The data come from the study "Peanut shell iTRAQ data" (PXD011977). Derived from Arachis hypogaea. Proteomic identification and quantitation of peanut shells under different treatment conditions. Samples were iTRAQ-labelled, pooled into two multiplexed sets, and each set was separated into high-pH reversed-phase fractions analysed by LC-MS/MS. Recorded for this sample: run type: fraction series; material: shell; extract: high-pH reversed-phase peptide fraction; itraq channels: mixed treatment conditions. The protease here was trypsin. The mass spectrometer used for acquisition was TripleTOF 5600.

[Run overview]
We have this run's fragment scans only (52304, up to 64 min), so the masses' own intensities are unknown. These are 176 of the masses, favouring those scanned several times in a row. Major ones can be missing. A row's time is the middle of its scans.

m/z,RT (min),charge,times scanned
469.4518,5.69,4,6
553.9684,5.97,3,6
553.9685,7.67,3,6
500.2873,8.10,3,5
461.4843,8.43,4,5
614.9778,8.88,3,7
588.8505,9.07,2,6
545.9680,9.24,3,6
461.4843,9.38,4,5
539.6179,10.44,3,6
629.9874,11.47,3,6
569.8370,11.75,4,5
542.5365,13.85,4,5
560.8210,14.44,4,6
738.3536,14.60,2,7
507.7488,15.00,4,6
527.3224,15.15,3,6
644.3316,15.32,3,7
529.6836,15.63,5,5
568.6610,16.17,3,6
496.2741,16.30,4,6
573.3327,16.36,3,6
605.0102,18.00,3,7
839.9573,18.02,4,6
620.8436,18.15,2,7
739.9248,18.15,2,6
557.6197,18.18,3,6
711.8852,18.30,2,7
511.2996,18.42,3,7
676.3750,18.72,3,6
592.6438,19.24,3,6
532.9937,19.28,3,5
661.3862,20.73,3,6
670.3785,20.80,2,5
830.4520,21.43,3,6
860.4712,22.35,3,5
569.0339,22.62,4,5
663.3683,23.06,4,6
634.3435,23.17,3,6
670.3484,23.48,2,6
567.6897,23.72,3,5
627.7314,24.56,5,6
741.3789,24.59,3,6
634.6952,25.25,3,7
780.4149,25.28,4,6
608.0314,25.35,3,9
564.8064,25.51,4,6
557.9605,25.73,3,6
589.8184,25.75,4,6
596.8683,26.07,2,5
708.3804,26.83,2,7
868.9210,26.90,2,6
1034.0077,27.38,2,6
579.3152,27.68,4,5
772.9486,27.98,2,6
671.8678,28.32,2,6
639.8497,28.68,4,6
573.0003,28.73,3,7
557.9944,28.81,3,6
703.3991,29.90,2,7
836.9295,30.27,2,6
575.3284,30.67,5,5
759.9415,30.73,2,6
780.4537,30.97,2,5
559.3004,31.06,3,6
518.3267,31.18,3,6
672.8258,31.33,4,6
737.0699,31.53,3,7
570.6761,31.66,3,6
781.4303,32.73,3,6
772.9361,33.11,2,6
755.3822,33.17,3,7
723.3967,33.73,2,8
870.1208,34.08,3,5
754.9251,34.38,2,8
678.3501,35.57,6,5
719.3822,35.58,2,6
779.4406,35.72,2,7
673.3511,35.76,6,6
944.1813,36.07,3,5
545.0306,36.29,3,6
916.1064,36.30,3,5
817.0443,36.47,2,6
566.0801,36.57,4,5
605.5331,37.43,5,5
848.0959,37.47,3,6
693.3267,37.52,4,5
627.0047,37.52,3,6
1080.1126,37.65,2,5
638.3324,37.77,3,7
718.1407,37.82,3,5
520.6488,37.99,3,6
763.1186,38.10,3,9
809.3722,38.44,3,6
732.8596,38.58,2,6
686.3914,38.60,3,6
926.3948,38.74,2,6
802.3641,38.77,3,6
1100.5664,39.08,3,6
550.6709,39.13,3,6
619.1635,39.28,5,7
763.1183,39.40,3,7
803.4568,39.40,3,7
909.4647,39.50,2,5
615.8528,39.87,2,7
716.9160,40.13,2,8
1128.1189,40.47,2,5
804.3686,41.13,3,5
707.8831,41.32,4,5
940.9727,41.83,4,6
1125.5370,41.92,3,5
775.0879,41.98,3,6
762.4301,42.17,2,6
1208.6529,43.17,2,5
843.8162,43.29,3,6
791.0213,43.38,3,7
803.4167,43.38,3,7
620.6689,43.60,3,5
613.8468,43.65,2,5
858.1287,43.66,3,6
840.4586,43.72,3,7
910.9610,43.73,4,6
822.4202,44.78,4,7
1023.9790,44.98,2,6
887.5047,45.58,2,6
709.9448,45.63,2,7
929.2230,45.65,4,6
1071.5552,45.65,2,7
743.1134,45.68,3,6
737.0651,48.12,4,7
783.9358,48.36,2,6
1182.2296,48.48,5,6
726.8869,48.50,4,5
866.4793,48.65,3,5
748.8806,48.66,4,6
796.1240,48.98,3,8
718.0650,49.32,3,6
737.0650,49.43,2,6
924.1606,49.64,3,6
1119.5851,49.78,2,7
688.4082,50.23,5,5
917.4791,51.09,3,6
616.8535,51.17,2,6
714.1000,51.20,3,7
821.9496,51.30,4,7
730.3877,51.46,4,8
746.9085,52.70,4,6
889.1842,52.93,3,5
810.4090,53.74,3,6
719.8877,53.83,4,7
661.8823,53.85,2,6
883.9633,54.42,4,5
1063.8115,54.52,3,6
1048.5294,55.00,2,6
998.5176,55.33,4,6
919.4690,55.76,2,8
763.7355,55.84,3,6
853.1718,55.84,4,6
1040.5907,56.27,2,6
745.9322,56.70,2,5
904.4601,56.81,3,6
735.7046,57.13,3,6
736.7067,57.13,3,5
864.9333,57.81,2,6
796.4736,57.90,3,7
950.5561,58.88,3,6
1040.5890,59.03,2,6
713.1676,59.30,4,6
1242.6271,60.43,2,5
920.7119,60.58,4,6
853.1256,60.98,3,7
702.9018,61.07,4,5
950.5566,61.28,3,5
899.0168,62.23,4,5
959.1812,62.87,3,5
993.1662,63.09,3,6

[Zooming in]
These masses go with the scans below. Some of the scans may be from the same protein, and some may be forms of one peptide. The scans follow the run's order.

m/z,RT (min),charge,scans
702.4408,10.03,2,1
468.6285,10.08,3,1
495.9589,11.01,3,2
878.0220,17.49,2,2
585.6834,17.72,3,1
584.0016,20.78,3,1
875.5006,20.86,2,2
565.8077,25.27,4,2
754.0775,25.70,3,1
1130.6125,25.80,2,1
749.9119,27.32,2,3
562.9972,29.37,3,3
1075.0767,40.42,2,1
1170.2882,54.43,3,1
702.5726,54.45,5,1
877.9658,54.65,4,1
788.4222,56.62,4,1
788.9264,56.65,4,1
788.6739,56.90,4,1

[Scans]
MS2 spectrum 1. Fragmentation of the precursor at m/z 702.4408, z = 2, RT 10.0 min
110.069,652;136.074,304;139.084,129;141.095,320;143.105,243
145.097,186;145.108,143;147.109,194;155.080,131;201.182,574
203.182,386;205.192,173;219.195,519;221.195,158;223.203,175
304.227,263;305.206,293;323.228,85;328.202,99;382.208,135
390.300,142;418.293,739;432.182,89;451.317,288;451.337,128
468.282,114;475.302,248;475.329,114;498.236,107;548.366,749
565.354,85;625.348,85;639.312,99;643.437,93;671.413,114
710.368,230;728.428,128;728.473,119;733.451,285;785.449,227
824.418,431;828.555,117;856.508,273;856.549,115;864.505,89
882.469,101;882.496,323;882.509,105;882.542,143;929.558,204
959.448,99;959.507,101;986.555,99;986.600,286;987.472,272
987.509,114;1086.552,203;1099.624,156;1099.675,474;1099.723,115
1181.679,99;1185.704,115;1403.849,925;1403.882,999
Candidate sequences:
#1 (+304.21)-LGPVGQPK(+304.21) | high
Protein: Peptidase A1 domain-containing protein (Ahy_A08g038528, A0A445BTN3)
Peaks accounted for: 382.21 (int(PVGQ)) | 390.30 (a1) | 418.29 (b1) | 451.32 (y1) | 548.37 (y2) | 728.47 (b5) | 733.45 (y4) | 856.51 (b6) | 929.56 (y6) | 986.60 (y7) | 1403.88 (precursor)

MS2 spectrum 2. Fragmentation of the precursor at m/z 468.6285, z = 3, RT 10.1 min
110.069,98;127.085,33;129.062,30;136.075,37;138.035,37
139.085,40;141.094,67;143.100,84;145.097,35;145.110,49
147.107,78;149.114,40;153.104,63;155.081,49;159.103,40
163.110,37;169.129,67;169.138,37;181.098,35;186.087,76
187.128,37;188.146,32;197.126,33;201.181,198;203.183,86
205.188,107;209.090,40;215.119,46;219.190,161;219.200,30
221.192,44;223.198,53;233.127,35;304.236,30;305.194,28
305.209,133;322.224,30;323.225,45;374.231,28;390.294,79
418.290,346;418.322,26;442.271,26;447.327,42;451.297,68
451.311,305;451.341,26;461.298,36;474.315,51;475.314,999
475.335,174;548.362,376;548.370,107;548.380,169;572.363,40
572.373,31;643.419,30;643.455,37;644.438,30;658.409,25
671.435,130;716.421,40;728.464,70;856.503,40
The same neutral mass as scan 1, in a different charge state and at about the same time. The peaks in common include scan 1's b1, b5, b6, y1 and y2.
Candidate sequences:
#1 (+304.21)-LGPVGQPK(+304.21) | high
Protein: Peptidase A1 domain-containing protein (Ahy_A08g038528, A0A445BTN3)
Peaks accounted for: 305.21 (whole tag) | 390.29 (a1) | 418.29 (b1) | 447.33 (a2) | 451.31 (y1) | 475.31 (b2) | 548.37 (y2) | 572.37 (b3) | 658.41 (y3-H2O) | 671.44 (b4) | 716.42 (y4-NH3) | 728.46 (b5) | 856.50 (b6)

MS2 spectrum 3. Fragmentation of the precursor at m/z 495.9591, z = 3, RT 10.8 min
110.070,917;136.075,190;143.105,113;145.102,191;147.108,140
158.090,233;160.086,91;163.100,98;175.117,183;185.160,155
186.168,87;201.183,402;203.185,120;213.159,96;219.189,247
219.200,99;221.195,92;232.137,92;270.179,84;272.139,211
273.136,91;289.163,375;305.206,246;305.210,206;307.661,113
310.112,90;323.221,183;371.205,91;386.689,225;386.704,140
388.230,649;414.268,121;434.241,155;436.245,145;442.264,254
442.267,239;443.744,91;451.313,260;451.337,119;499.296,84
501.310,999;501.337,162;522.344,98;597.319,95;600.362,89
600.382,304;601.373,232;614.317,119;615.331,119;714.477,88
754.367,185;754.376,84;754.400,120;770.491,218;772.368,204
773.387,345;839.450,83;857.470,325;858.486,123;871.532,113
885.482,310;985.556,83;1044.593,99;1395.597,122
Candidate sequences:
#1 (+304.21)-HGDTGLVIVGGR selected as M+1 | fairly high
Protein: FG-GAP repeat-containing protein (Ahy_B05g079284, A0A444Z9E2)
Peaks accounted for: 110.07 (immonium H) | 158.09 (y1-NH3) | 175.12 (y1) | 213.16 (int(LV)) | 232.14 (y2) | 270.18 (int(GLV)) | 272.14 (y3-NH3) | 289.16 (y3) | 305.21 (whole tag) | 307.66 (b3++) | 371.21 (y4-NH3) | 386.70 (b5++) | 388.23 (y4) | 434.24 (b6-H2O++) | 442.27 (b1) | 499.30 (b2) | 501.31 (y5) | 600.38 (y6) | 614.32 (b3) | 754.38 (b5-H2O) | 770.49 (y8) | 857.47 (a6) | 871.53 (y9) | 885.48 (b6)

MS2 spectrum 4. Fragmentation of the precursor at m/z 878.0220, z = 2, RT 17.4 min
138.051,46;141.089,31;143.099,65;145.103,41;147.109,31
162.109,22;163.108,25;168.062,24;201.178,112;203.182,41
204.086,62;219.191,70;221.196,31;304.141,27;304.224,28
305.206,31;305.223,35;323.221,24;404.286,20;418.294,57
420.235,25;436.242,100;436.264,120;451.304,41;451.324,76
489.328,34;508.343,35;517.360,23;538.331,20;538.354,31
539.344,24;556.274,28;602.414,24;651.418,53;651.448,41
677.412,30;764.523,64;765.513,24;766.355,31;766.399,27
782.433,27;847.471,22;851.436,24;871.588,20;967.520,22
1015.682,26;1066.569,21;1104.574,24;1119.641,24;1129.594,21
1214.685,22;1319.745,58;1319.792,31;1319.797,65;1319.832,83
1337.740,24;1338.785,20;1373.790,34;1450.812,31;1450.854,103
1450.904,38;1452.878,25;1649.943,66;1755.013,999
Candidate sequences:
#1 (+304.21)-LALSVTTEQGK(+304.21) | fairly high
Protein: methylmalonate-semialdehyde dehydrogenase (CoA acylating) (Ahy_B03g063331, A0A444ZX37)
Peaks accounted for: 418.29 (b1) | 451.32 (y1) | 489.33 (b2) | 508.34 (y2) | 602.41 (b3) | 967.52 (y6) | 1119.64 (b8) | 1319.75 (y10-H2O) | 1337.74 (y10)

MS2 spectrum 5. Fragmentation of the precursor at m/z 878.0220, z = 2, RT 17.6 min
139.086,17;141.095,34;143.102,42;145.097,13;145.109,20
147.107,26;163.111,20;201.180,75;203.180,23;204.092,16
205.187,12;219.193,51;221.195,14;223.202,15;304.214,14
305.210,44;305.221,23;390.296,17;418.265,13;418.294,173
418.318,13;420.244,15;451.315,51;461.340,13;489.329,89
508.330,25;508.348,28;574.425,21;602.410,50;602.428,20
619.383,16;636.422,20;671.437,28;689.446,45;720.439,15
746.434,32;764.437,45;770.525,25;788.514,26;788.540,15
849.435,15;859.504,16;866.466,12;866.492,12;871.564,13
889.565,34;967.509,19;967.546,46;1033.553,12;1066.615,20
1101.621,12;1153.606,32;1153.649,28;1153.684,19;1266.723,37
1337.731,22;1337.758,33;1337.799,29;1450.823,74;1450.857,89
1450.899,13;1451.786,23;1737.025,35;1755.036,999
The same precursor as scan 4 and at about the same time. Recurring here: scan 4's b1, b2, b3, y1, y2 and y10.
Candidate sequences:
#1 (+304.21)-LALSVTTEQGK(+304.21) | high
Protein: methylmalonate-semialdehyde dehydrogenase (CoA acylating) (Ahy_B03g063331, A0A444ZX37)
Peaks accounted for: 305.21 (whole tag) | 390.30 (a1) | 418.29 (b1) | 451.32 (y1) | 461.34 (a2) | 489.33 (b2) | 508.35 (y2) | 574.43 (a3) | 602.41 (b3) | 619.38 (y3-NH3) | 671.44 (b4-H2O) | 689.45 (b4) | 788.51 (b5) | 866.49 (y5) | 871.56 (b6-H2O) | 889.57 (b6) | 967.55 (y6) | 1066.62 (y7) | 1153.65 (y8) | 1266.72 (y9) | 1337.76 (y10) | 1755.04 (precursor)

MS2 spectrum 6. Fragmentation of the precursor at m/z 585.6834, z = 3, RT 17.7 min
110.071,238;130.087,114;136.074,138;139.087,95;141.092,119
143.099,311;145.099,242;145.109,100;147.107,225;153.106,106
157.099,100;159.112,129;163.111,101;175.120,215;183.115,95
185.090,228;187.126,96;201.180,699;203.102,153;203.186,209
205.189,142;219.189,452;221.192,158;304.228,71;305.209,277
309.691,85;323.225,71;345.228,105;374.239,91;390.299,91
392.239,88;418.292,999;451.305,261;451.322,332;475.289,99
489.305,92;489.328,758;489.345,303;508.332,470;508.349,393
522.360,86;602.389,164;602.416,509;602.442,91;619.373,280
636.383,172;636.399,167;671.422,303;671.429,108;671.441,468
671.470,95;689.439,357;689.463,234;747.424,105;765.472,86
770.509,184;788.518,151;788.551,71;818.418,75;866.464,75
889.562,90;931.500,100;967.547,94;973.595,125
Same neutral mass as scan 4, at another charge and at about the same time. Shared peaks include scan 4's b1, b2, b3, y1 and y2.
Candidate sequences:
#1 (+304.21)-LALSVTTEQGK(+304.21) | high
Protein: methylmalonate-semialdehyde dehydrogenase (CoA acylating) (Ahy_B03g063331, A0A444ZX37)
Peaks accounted for: 305.21 (whole tag) | 390.30 (a1) | 418.29 (b1) | 451.32 (y1) | 489.33 (b2) | 508.33 (y2) | 602.42 (b3) | 619.37 (y3-NH3) | 636.40 (y3) | 671.44 (b4-H2O) | 689.44 (b4) | 747.42 (y4-H2O) | 770.51 (b5-H2O) | 788.52 (b5) | 889.56 (b6) | 967.55 (y6)

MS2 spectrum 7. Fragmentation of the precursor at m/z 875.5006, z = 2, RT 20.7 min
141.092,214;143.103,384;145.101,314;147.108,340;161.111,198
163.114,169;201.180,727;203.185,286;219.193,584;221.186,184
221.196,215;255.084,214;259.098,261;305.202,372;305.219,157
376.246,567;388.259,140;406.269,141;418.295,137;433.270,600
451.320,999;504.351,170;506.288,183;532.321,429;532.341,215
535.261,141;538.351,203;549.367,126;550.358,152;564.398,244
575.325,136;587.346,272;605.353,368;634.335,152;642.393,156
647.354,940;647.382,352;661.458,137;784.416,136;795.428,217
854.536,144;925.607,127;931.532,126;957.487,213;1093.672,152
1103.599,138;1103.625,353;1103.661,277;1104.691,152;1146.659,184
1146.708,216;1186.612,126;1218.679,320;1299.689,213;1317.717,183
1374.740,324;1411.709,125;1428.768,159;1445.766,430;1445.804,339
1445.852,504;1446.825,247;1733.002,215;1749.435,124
Candidate sequences:
#1 (+304.21)-AGVN(+0.98)FYTQIK(+304.21) | high
Protein: methylmalonate-semialdehyde dehydrogenase (CoA acylating) (Ahy_B03g063331, A0A444ZX37)
Peaks accounted for: 376.25 (b1) | 433.27 (b2) | 451.32 (y1) | 504.35 (a3) | 532.34 (b3) | 564.40 (y2) | 647.35 (b4) | 957.49 (b6) | 1103.63 (y6) | 1186.61 (b8) | 1218.68 (y7) | 1299.69 (b9) | 1317.72 (y8) | 1374.74 (y9)

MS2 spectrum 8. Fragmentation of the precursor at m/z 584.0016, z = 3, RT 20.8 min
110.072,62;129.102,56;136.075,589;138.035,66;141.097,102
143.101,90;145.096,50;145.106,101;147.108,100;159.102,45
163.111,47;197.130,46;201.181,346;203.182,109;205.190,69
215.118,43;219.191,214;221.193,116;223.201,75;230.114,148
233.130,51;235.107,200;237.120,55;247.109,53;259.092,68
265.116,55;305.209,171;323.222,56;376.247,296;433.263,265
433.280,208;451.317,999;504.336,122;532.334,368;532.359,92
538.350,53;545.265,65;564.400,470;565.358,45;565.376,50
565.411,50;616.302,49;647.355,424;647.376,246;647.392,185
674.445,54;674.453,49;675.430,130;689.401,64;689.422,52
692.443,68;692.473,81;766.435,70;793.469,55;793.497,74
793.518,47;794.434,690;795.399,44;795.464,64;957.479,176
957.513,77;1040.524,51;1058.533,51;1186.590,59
Same neutral mass as scan 7, at another charge and at about the same time. Recurring here: that scan's b1, b3, b8, y1 and y2.
Candidate sequences:
#1 (+304.21)-AGVN(+0.98)FYTQIK(+304.21) | high
Protein: methylmalonate-semialdehyde dehydrogenase (CoA acylating) (Ahy_B03g063331, A0A444ZX37)
Peaks accounted for: 136.08 (immonium Y) | 230.11 (int(TQ)) | 247.11 (int(YT-H2O)) | 265.12 (int(YT)) | 305.21 (whole tag) | 376.25 (b1) | 451.32 (y1) | 504.34 (a3) | 532.33 (b3) | 564.40 (y2) | 647.38 (b4) | 674.45 (y3-H2O) | 675.43 (y3-NH3) | 692.47 (y3) | 766.44 (a5) | 793.52 (y4) | 794.43 (b5) | 957.51 (b6) | 1040.52 (b7-H2O) | 1058.53 (b7) | 1186.59 (b8)

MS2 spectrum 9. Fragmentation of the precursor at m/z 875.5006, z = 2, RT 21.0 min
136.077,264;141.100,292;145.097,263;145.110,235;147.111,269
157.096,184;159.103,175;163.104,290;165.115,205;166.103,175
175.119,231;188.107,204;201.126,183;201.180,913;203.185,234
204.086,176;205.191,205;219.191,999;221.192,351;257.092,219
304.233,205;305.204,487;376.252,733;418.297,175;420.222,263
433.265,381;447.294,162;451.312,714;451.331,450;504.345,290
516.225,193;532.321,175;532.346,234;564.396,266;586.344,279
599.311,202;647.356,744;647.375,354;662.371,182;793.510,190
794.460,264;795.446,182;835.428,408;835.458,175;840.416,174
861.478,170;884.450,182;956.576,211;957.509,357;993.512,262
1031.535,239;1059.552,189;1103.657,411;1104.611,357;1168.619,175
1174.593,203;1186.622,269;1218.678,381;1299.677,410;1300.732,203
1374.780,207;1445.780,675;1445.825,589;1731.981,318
The same precursor as scan 7 and at about the same time. Recurring here: that scan's b2, b3, b6, b8, b9, y1, y2 and y7.
Candidate sequences:
#1 (+304.21)-AGVN(+0.98)FYTQIK(+304.21) | high
Protein: methylmalonate-semialdehyde dehydrogenase (CoA acylating) (Ahy_B03g063331, A0A444ZX37)
Peaks accounted for: 136.08 (immonium Y) | 376.25 (b1) | 433.27 (b2) | 451.31 (y1) | 504.35 (a3) | 532.35 (b3) | 564.40 (y2) | 647.38 (b4) | 793.51 (y4) | 956.58 (y5) | 957.51 (b6) | 1103.66 (y6) | 1168.62 (b8-H2O) | 1186.62 (b8) | 1218.68 (y7) | 1299.68 (b9) | 1300.73 (y8-NH3) | 1374.78 (y9)

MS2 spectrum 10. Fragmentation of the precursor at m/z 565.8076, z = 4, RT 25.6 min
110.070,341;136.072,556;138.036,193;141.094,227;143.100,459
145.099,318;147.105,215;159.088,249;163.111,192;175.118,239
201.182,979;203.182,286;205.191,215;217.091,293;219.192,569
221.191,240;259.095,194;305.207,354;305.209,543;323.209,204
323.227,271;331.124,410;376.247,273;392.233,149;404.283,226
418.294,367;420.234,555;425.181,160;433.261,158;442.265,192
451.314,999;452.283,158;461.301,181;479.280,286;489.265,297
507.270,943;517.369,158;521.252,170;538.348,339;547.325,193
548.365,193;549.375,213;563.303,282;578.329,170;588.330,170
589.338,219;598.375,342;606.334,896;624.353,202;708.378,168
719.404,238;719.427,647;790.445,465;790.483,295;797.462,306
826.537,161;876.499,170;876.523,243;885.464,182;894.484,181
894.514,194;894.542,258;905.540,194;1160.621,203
Candidate sequences:
#1 (+304.21)-DSVLAFSENVPGTTSK(+304.21) | high
Protein: Band 7 domain-containing protein (Ahy_B03g062618, A0A444ZV91)
Peaks accounted for: 305.21 (whole tag) | 331.12 (int(SEN)) | 420.23 (b1) | 451.31 (y1) | 479.28 (a2) | 489.27 (b2-H2O) | 507.27 (b2) | 538.35 (y2) | 588.33 (b3-H2O) | 606.33 (b3) | 719.43 (b4) | 790.45 (b5) | 797.46 (y5) | 876.50 (y6-H2O) | 894.51 (y6)

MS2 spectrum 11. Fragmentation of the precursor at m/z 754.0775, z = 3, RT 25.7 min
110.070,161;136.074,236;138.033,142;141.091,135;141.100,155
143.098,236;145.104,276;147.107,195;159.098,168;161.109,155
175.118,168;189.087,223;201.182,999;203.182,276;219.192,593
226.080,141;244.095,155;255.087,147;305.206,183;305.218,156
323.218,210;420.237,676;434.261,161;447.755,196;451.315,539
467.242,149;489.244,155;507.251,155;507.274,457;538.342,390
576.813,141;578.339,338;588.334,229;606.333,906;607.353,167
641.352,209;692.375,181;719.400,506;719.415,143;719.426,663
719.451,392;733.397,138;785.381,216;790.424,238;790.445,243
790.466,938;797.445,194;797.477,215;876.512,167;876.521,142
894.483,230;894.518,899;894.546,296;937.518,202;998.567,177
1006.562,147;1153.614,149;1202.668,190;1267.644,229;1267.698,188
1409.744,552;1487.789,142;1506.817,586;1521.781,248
The same neutral mass as scan 10, at another charge and at about the same time. The peaks in common include that scan's b1, b2, b3, b4, y1, y2, y5 and y6.
Candidate sequences:
#1 (+304.21)-DSVLAFSENVPGTTSK(+304.21) | high
Protein: Band 7 domain-containing protein (Ahy_B03g062618, A0A444ZV91)
Peaks accounted for: 420.24 (b1) | 447.76 (y6++) | 451.32 (y1) | 507.27 (b2) | 538.34 (y2) | 578.34 (a3) | 588.33 (b3-H2O) | 606.33 (b3) | 719.43 (b4) | 790.47 (b5) | 797.48 (y5) | 876.51 (y6-H2O) | 894.52 (y6) | 937.52 (b6) | 1006.56 (b7-H2O) | 1153.61 (b8) | 1267.64 (b9)

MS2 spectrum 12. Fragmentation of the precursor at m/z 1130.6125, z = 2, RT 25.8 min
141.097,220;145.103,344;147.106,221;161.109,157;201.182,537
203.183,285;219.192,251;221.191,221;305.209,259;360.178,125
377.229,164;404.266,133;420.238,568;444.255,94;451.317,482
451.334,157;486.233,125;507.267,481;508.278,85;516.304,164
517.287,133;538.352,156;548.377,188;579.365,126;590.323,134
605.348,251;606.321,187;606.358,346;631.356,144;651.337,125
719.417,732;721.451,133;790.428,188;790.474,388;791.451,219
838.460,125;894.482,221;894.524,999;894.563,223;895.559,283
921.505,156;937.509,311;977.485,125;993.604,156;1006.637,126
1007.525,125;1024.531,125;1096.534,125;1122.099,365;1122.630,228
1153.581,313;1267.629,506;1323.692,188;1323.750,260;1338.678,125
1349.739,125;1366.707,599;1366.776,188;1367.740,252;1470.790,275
The same neutral mass as scan 11, in a different charge state and at about the same time. Shared peaks include scan 11's b1, b2, b4, b5, b9, y1, y2 and y6.
Candidate sequences:
#1 (+304.21)-DSVLAFSENVPGTTSK(+304.21) | high
Protein: Band 7 domain-containing protein (Ahy_B03g062618, A0A444ZV91)
Peaks accounted for: 420.24 (b1) | 451.32 (y1) | 507.27 (b2) | 538.35 (y2) | 719.42 (b4) | 790.47 (b5) | 894.52 (y6) | 993.60 (y7) | 1122.10 (precursor-NH3++) | 1267.63 (b9) | 1323.69 (y10) | 1366.71 (b10) | 1470.79 (y11)

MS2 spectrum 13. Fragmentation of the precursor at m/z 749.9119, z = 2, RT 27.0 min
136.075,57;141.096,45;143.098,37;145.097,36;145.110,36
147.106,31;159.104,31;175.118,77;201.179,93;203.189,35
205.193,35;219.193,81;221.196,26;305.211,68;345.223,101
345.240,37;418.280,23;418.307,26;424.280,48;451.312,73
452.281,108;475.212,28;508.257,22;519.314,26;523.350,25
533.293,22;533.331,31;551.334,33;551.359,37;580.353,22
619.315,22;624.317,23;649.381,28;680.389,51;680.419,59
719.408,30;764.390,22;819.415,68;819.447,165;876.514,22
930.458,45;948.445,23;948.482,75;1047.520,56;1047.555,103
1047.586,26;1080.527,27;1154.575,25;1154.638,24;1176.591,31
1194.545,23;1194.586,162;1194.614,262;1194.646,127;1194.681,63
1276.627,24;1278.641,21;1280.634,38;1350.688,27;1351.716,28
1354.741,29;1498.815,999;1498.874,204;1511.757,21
Candidate sequences:
#1 (+304.21)-FVEPVYN(+0.98)AVR | high
Protein: a variant or close relative of Peptidase A1 domain-containing protein (Ahy_A08g038528, A0A445BTN3)
Peaks accounted for: 136.08 (immonium Y) | 175.12 (y1) | 305.21 (whole tag) | 345.22 (y3) | 424.28 (a1) | 452.28 (b1) | 523.35 (a2) | 533.33 (b2-H2O) | 551.36 (b2) | 680.39 (b3) | 819.45 (y7) | 876.51 (b5) | 930.46 (y8-H2O) | 948.48 (y8) | 1047.56 (y9) | 1498.82 (precursor)

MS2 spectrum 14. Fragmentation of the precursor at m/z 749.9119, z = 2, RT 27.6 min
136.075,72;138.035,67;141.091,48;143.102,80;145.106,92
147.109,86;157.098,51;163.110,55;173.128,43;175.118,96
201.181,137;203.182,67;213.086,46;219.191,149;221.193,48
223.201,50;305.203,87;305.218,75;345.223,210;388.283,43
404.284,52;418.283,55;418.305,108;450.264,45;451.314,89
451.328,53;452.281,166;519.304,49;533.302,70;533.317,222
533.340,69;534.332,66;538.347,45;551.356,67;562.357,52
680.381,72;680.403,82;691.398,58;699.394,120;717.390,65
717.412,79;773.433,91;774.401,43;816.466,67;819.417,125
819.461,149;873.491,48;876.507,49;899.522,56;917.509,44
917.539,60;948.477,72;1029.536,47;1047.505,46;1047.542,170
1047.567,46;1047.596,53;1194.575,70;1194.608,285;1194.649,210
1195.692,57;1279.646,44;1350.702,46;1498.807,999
The same precursor as scan 13. Shared peaks include that scan's b1, b2, b3, b5, y1, y3, y8 and y9.
Candidate sequences:
#1 (+304.21)-FVEPVYN(+0.98)AVR | high
Protein: a variant or close relative of Peptidase A1 domain-containing protein (Ahy_A08g038528, A0A445BTN3)
Peaks accounted for: 136.08 (immonium Y) | 175.12 (y1) | 345.22 (y3) | 452.28 (b1) | 533.34 (b2-H2O) | 551.36 (b2) | 680.38 (b3) | 876.51 (b5) | 948.48 (y8) | 1029.54 (y9-H2O) | 1047.54 (y9) | 1498.81 (precursor)

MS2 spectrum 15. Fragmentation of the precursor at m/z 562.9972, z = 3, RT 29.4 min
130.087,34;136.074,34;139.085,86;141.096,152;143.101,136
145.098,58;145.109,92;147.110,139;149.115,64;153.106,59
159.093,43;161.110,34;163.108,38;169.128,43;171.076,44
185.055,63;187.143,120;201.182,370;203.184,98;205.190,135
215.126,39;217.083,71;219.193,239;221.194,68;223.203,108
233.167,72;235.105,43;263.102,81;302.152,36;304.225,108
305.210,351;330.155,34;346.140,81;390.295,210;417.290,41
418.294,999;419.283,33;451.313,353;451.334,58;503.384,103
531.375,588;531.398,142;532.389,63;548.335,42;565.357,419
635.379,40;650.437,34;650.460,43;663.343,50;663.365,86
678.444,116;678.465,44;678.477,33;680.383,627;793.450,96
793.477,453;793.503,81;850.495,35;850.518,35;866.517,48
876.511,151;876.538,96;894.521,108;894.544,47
Candidate sequences:
#1 (+304.21)-ILFDTIN(+0.98)NK(+304.21) | fairly high
#2 (+304.21)-ILFDTINNK(+304.21) selected as M+1 | very low
Protein: Peptidase A1 domain-containing protein (Ahy_A08g038528, A0A445BTN3)
Fragments explained for the leading candidate: 235.11 (int(FD-CO)) | 263.10 (int(FD)) | 305.21 (whole tag) | 390.30 (a1) | 418.29 (b1) | 451.31 (y1) | 503.38 (a2) | 531.38 (b2) | 548.34 (y2-NH3) | 565.36 (y2) | 678.44 (b3) | 680.38 (y3) | 793.48 (b4) | 866.52 (a5) | 876.51 (b5-H2O) | 894.52 (b5)

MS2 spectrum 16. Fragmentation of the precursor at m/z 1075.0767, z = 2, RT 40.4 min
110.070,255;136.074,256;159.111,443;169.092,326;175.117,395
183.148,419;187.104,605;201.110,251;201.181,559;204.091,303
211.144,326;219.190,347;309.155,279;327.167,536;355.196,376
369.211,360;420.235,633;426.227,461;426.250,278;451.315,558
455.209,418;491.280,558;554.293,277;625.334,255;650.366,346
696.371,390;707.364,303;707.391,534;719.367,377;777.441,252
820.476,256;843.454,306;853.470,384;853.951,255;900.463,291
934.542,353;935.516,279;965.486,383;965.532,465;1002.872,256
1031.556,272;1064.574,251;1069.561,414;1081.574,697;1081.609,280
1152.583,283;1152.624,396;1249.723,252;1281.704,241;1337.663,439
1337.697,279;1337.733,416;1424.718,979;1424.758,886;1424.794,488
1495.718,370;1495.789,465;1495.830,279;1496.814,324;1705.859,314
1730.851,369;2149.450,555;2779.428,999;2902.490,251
Candidate sequences:
#1 SVVSAPIASGQAFNIGNYVVR | high
Protein: Peptidase A1 domain-containing protein (Ahy_A08g038528, A0A445BTN3)
Peaks accounted for: 136.07 (immonium Y) | 159.11 (a2) | 175.12 (y1) | 187.10 (b2) | 355.20 (b4-H2O) | 426.23 (b5-H2O) | 554.29 (int(PIASGQ)) | 650.37 (y5) | 707.39 (y6) | 820.48 (y7) | 853.47 (y16++) | 1031.56 (y20++) | 1081.57 (y9) | 1152.62 (y10) | 1337.70 (y12) | 1424.72 (y13) | 1424.76 (b15-H2O) | 1495.79 (y14)

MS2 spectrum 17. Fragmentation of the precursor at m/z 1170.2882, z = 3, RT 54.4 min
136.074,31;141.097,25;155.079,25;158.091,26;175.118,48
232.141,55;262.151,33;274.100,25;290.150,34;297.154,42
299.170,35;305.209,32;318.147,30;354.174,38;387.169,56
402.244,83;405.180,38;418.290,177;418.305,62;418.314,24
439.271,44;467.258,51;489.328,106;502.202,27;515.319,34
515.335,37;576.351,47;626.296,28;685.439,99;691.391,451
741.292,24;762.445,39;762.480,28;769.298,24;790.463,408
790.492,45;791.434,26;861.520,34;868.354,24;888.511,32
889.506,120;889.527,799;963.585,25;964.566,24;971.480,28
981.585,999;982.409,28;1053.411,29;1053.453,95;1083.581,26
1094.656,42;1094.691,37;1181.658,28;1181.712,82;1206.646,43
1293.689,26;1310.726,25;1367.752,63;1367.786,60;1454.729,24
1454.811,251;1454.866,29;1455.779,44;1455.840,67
Candidate sequences:
#1 (+304.21)-LASDVVPGYSFGC(+57.02)VNAISGESIPAQGLLGLGR | high
Protein: a variant or close relative of Peptidase A1 domain-containing protein (Ahy_A08g038528, A0A445BTN3)
Peaks accounted for: 136.07 (immonium Y) | 155.08 (int(PG)) | 158.09 (y1-NH3) | 175.12 (y1) | 232.14 (y2) | 274.10 (int(ASD)) | 297.15 (int(PAQ)) | 299.17 (int(NAI)) | 305.21 (whole tag) | 354.17 (int(PAQG)) | 402.24 (y4) | 418.29 (b1) | 467.26 (int(PAQGL)) | 489.33 (b2) | 515.34 (y5) | 685.44 (y7) | 691.39 (b4) | 790.46 (b5) | 889.53 (b6) | 964.57 (y10-NH3) | 981.59 (y10) | 1094.66 (y11) | 1181.71 (y12) | 1206.65 (b9) | 1293.69 (b10) | 1310.73 (y13) | 1367.75 (y14) | 1454.81 (y15)

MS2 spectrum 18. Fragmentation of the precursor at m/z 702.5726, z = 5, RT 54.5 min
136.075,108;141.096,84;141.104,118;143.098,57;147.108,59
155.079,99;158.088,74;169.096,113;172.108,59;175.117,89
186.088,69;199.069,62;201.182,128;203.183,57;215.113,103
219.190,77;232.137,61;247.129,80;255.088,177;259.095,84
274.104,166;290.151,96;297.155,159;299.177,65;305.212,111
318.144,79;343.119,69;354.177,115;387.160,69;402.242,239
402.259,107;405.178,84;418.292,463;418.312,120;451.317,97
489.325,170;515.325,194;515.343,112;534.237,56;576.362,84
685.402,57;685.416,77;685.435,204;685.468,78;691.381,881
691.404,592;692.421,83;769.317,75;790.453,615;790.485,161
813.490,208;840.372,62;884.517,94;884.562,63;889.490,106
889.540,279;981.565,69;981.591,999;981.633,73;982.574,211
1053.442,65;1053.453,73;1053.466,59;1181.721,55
Same neutral mass as scan 17, in a different charge state and at about the same time. Shared peaks include that scan's b6, y1, y2, y4, y5, y7, y10 and y12.
Candidate sequences:
#1 (+304.21)-LASDVVPGYSFGC(+57.02)VNAISGESIPAQGLLGLGR | fairly high
Protein: a variant or close relative of Peptidase A1 domain-containing protein (Ahy_A08g038528, A0A445BTN3)
Peaks accounted for: 136.08 (immonium Y) | 155.08 (int(PG)) | 158.09 (y1-NH3) | 169.10 (int(PA)) | 175.12 (y1) | 215.11 (y2-NH3) | 232.14 (y2) | 297.16 (int(PAQ)) | 305.21 (whole tag) | 318.14 (int(PGY)) | 354.18 (int(PAQG)) | 402.24 (y4) | 418.29 (b1) | 489.33 (b2) | 515.33 (y5) | 576.36 (b3) | 685.44 (y7) | 691.38 (b4) | 790.45 (b5) | 813.49 (y8) | 884.52 (y9) | 889.54 (b6) | 981.59 (y10) | 1181.72 (y12)

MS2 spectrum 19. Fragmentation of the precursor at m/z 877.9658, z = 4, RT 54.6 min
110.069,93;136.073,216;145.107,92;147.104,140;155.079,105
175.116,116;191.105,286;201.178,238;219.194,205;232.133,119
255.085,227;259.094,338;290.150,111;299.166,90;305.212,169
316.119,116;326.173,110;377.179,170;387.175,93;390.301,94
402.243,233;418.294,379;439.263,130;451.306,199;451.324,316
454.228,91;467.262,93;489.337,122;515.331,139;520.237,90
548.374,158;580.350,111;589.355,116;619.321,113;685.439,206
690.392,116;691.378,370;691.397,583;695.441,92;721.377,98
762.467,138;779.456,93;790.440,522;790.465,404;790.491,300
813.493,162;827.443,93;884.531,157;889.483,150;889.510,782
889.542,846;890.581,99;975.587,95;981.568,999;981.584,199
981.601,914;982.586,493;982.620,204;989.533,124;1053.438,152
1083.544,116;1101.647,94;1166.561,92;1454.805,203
Same neutral mass as scan 18, in a different charge state and at about the same time. The peaks in common include scan 18's b6, y1, y4, y5, y7, y8, y9 and y10.
Candidate sequences:
#1 (+304.21)-LASDVVPGYSFGC(+57.02)VNAISGESIPAQGLLGLGR | fairly high
Protein: a variant or close relative of Peptidase A1 domain-containing protein (Ahy_A08g038528, A0A445BTN3)
Peaks accounted for: 136.07 (immonium Y) | 175.12 (y1) | 305.21 (whole tag) | 390.30 (a1) | 402.24 (y4) | 418.29 (b1) | 467.26 (int(PAQGL)) | 489.34 (b2) | 515.33 (y5) | 548.37 (a3) | 580.35 (int(PAQGLL)) | 685.44 (y7) | 691.40 (b4) | 762.47 (a5) | 790.47 (b5) | 813.49 (y8) | 884.53 (y9) | 889.54 (b6) | 981.58 (y10) | 1454.81 (y15)

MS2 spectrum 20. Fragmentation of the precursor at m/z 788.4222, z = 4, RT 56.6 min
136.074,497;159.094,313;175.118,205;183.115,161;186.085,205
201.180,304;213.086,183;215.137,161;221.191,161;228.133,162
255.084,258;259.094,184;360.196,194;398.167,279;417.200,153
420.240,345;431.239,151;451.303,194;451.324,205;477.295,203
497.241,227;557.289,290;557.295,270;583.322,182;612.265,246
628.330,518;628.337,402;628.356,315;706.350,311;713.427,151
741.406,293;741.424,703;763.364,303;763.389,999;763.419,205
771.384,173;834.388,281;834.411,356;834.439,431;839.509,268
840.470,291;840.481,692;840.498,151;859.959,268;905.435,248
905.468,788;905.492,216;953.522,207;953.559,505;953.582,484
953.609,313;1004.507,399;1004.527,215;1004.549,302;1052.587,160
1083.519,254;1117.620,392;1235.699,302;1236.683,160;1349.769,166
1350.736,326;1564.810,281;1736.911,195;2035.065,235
Candidate sequences:
#1 (+304.21)-NHAIVLPDANVDATLNALVAAGFGAAGQR | fairly high
Protein: methylmalonate-semialdehyde dehydrogenase (CoA acylating) (Ahy_B03g063331, A0A444ZX37)
Peaks accounted for: 175.12 (y1) | 360.20 (y3) | 398.17 (int(PDAN)) | 431.24 (y4) | 497.24 (int(PDANV)) | 612.27 (int(PDANVD)) | 706.35 (y7) | 763.39 (y8) | 834.41 (y9) | 839.51 (b5) | 859.96 (b14-NH3++) | 905.47 (y10) | 1004.53 (y11) | 1117.62 (y12) | 1235.70 (b9) | 1349.77 (b10)

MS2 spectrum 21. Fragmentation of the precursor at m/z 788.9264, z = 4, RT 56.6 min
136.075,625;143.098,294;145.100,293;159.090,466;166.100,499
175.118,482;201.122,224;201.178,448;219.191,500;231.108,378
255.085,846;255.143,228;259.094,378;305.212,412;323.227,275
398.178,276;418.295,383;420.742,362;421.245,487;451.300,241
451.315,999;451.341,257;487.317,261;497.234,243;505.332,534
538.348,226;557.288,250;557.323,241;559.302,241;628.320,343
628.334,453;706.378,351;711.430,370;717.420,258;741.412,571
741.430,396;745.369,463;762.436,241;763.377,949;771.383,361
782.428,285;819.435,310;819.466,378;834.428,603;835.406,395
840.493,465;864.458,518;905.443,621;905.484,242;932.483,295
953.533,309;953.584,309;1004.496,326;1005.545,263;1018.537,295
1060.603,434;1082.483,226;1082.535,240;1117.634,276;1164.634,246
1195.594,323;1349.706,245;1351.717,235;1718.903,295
Candidate sequences:
#1 (+304.21)-N(+0.98)HAIVLPDAN(+0.98)VDATLNALVAAGFGAAGQR | low
#2 (+304.21)-N(+0.98)HAIVLPDANVDATLNALVAAGFGAAGQR selected as M+1 | very low
#3 (+304.21)-N(+0.98)HAIVLPDANVDATLN(+0.98)ALVAAGFGAAGQR | very low
Protein: methylmalonate-semialdehyde dehydrogenase (CoA acylating) (Ahy_B03g063331, A0A444ZX37)
Fragments explained for the leading candidate: 175.12 (y1) | 305.21 (whole tag) | 420.74 (b5++) | 557.29 (b2) | 559.30 (y6) | 628.33 (b3) | 741.41 (b4) | 763.38 (y8) | 834.43 (y9) | 840.49 (b5) | 905.44 (y10) | 953.58 (b6) | 1018.54 (b17++) | 1351.72 (b10)

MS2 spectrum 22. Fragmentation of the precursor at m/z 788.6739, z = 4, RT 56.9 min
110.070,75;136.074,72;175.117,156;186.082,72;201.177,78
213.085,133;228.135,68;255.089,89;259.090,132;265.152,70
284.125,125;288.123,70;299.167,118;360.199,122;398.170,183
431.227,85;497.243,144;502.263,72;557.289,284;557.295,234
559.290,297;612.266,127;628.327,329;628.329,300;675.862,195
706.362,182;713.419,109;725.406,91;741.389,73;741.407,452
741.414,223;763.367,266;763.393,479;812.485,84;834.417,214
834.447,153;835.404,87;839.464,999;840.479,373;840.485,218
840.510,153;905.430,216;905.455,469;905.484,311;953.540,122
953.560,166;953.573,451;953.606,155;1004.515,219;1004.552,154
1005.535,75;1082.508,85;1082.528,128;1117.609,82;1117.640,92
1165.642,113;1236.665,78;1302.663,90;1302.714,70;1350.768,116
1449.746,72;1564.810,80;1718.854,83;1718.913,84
Against scan 20, the neutral mass is about 1.01 Da heavier. Shared peaks include scan 20's y1, y3, y7, y8, y9, y10, y11 and y12.
Candidate sequences:
#1 (+304.21)-N(+0.98)HAIVLPDANVDATLNALVAAGFGAAGQR | high
Protein: methylmalonate-semialdehyde dehydrogenase (CoA acylating) (Ahy_B03g063331, A0A444ZX37)
Peaks accounted for: 110.07 (immonium H) | 175.12 (y1) | 284.13 (int(PDA)) | 299.17 (int(LNA)) | 360.20 (y3) | 431.23 (y4) | 502.26 (y5) | 557.30 (b2) | 559.29 (y6) | 628.33 (b3) | 675.86 (b10++) | 706.36 (y7) | 713.42 (a4) | 725.41 (b11++) | 741.41 (b4) | 763.39 (y8) | 812.49 (a5) | 834.42 (y9) | 840.49 (b5) | 905.46 (y10) | 953.57 (b6) | 1004.52 (y11) | 1117.61 (y12) | 1165.64 (b8) | 1236.67 (b9) | 1302.71 (y14) | 1564.81 (b12) | 1718.91 (b14-H2O)

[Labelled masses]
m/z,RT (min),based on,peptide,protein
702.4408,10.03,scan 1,(+304.21)-LGPVGQPK(+304.21),Peptidase A1 domain-containing protein (A0A445BTN3)
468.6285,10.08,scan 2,(+304.21)-LGPVGQPK(+304.21),Peptidase A1 domain-containing protein (A0A445BTN3)
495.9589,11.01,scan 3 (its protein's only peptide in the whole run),(+304.21)-HGDTGLVIVGGR selected as M+1,FG-GAP repeat-containing protein (A0A444Z9E2) (rests on one peptide)
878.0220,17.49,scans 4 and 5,(+304.21)-LALSVTTEQGK(+304.21),methylmalonate-semialdehyde dehydrogenase (CoA acylating) (A0A444ZX37)
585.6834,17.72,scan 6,(+304.21)-LALSVTTEQGK(+304.21),methylmalonate-semialdehyde dehydrogenase (CoA acylating) (A0A444ZX37)
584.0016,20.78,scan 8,(+304.21)-AGVN(+0.98)FYTQIK(+304.21),methylmalonate-semialdehyde dehydrogenase (CoA acylating) (A0A444ZX37)
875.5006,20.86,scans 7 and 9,(+304.21)-AGVN(+0.98)FYTQIK(+304.21),methylmalonate-semialdehyde dehydrogenase (CoA acylating) (A0A444ZX37)
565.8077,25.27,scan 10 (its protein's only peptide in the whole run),(+304.21)-DSVLAFSENVPGTTSK(+304.21),Band 7 domain-containing protein (A0A444ZV91) (rests on one peptide)
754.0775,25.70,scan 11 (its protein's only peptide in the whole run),(+304.21)-DSVLAFSENVPGTTSK(+304.21),Band 7 domain-containing protein (A0A444ZV91) (rests on one peptide)
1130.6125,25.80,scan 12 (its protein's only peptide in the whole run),(+304.21)-DSVLAFSENVPGTTSK(+304.21),Band 7 domain-containing protein (A0A444ZV91) (rests on one peptide)
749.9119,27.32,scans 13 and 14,(+304.21)-FVEPVYN(+0.98)AVR,a variant or close relative of Peptidase A1 domain-containing protein (A0A445BTN3)
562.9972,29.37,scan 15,(+304.21)-ILFDTIN(+0.98)NK(+304.21),Peptidase A1 domain-containing protein (A0A445BTN3)
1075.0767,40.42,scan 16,SVVSAPIASGQAFNIGNYVVR,Peptidase A1 domain-containing protein (A0A445BTN3)
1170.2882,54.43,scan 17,(+304.21)-LASDVVPGYSFGC(+57.02)VNAISGESIPAQGLLGLGR,a variant or close relative of Peptidase A1 domain-containing protein (A0A445BTN3)
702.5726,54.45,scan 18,(+304.21)-LASDVVPGYSFGC(+57.02)VNAISGESIPAQGLLGLGR,a variant or close relative of Peptidase A1 domain-containing protein (A0A445BTN3)
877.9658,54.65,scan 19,(+304.21)-LASDVVPGYSFGC(+57.02)VNAISGESIPAQGLLGLGR,a variant or close relative of Peptidase A1 domain-containing protein (A0A445BTN3)
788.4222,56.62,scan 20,(+304.21)-NHAIVLPDANVDATLNALVAAGFGAAGQR,methylmalonate-semialdehyde dehydrogenase (CoA acylating) (A0A444ZX37)
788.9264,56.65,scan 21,(+304.21)-N(+0.98)HAIVLPDAN(+0.98)VDATLNALVAAGFGAAGQR (modification uncertain),methylmalonate-semialdehyde dehydrogenase (CoA acylating) (A0A444ZX37)
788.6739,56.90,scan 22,(+304.21)-N(+0.98)HAIVLPDANVDATLNALVAAGFGAAGQR,methylmalonate-semialdehyde dehydrogenase (CoA acylating) (A0A444ZX37)

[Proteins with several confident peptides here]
- Scans 1, 2, 13, 14, 15, 16, 17, 18 and 19: 5 peptides of Peptidase A1 domain-containing protein (Ahy_A08g038528, A0A445BTN3) or of its close relatives.
- Scans 4, 5, 6, 7, 8, 9, 20, 21 and 22: 3 peptides of methylmalonate-semialdehyde dehydrogenase (CoA acylating) (Ahy_B03g063331, A0A444ZX37). These scans cover residues 122-132, 291-319 and 504-513 of its 539 residues.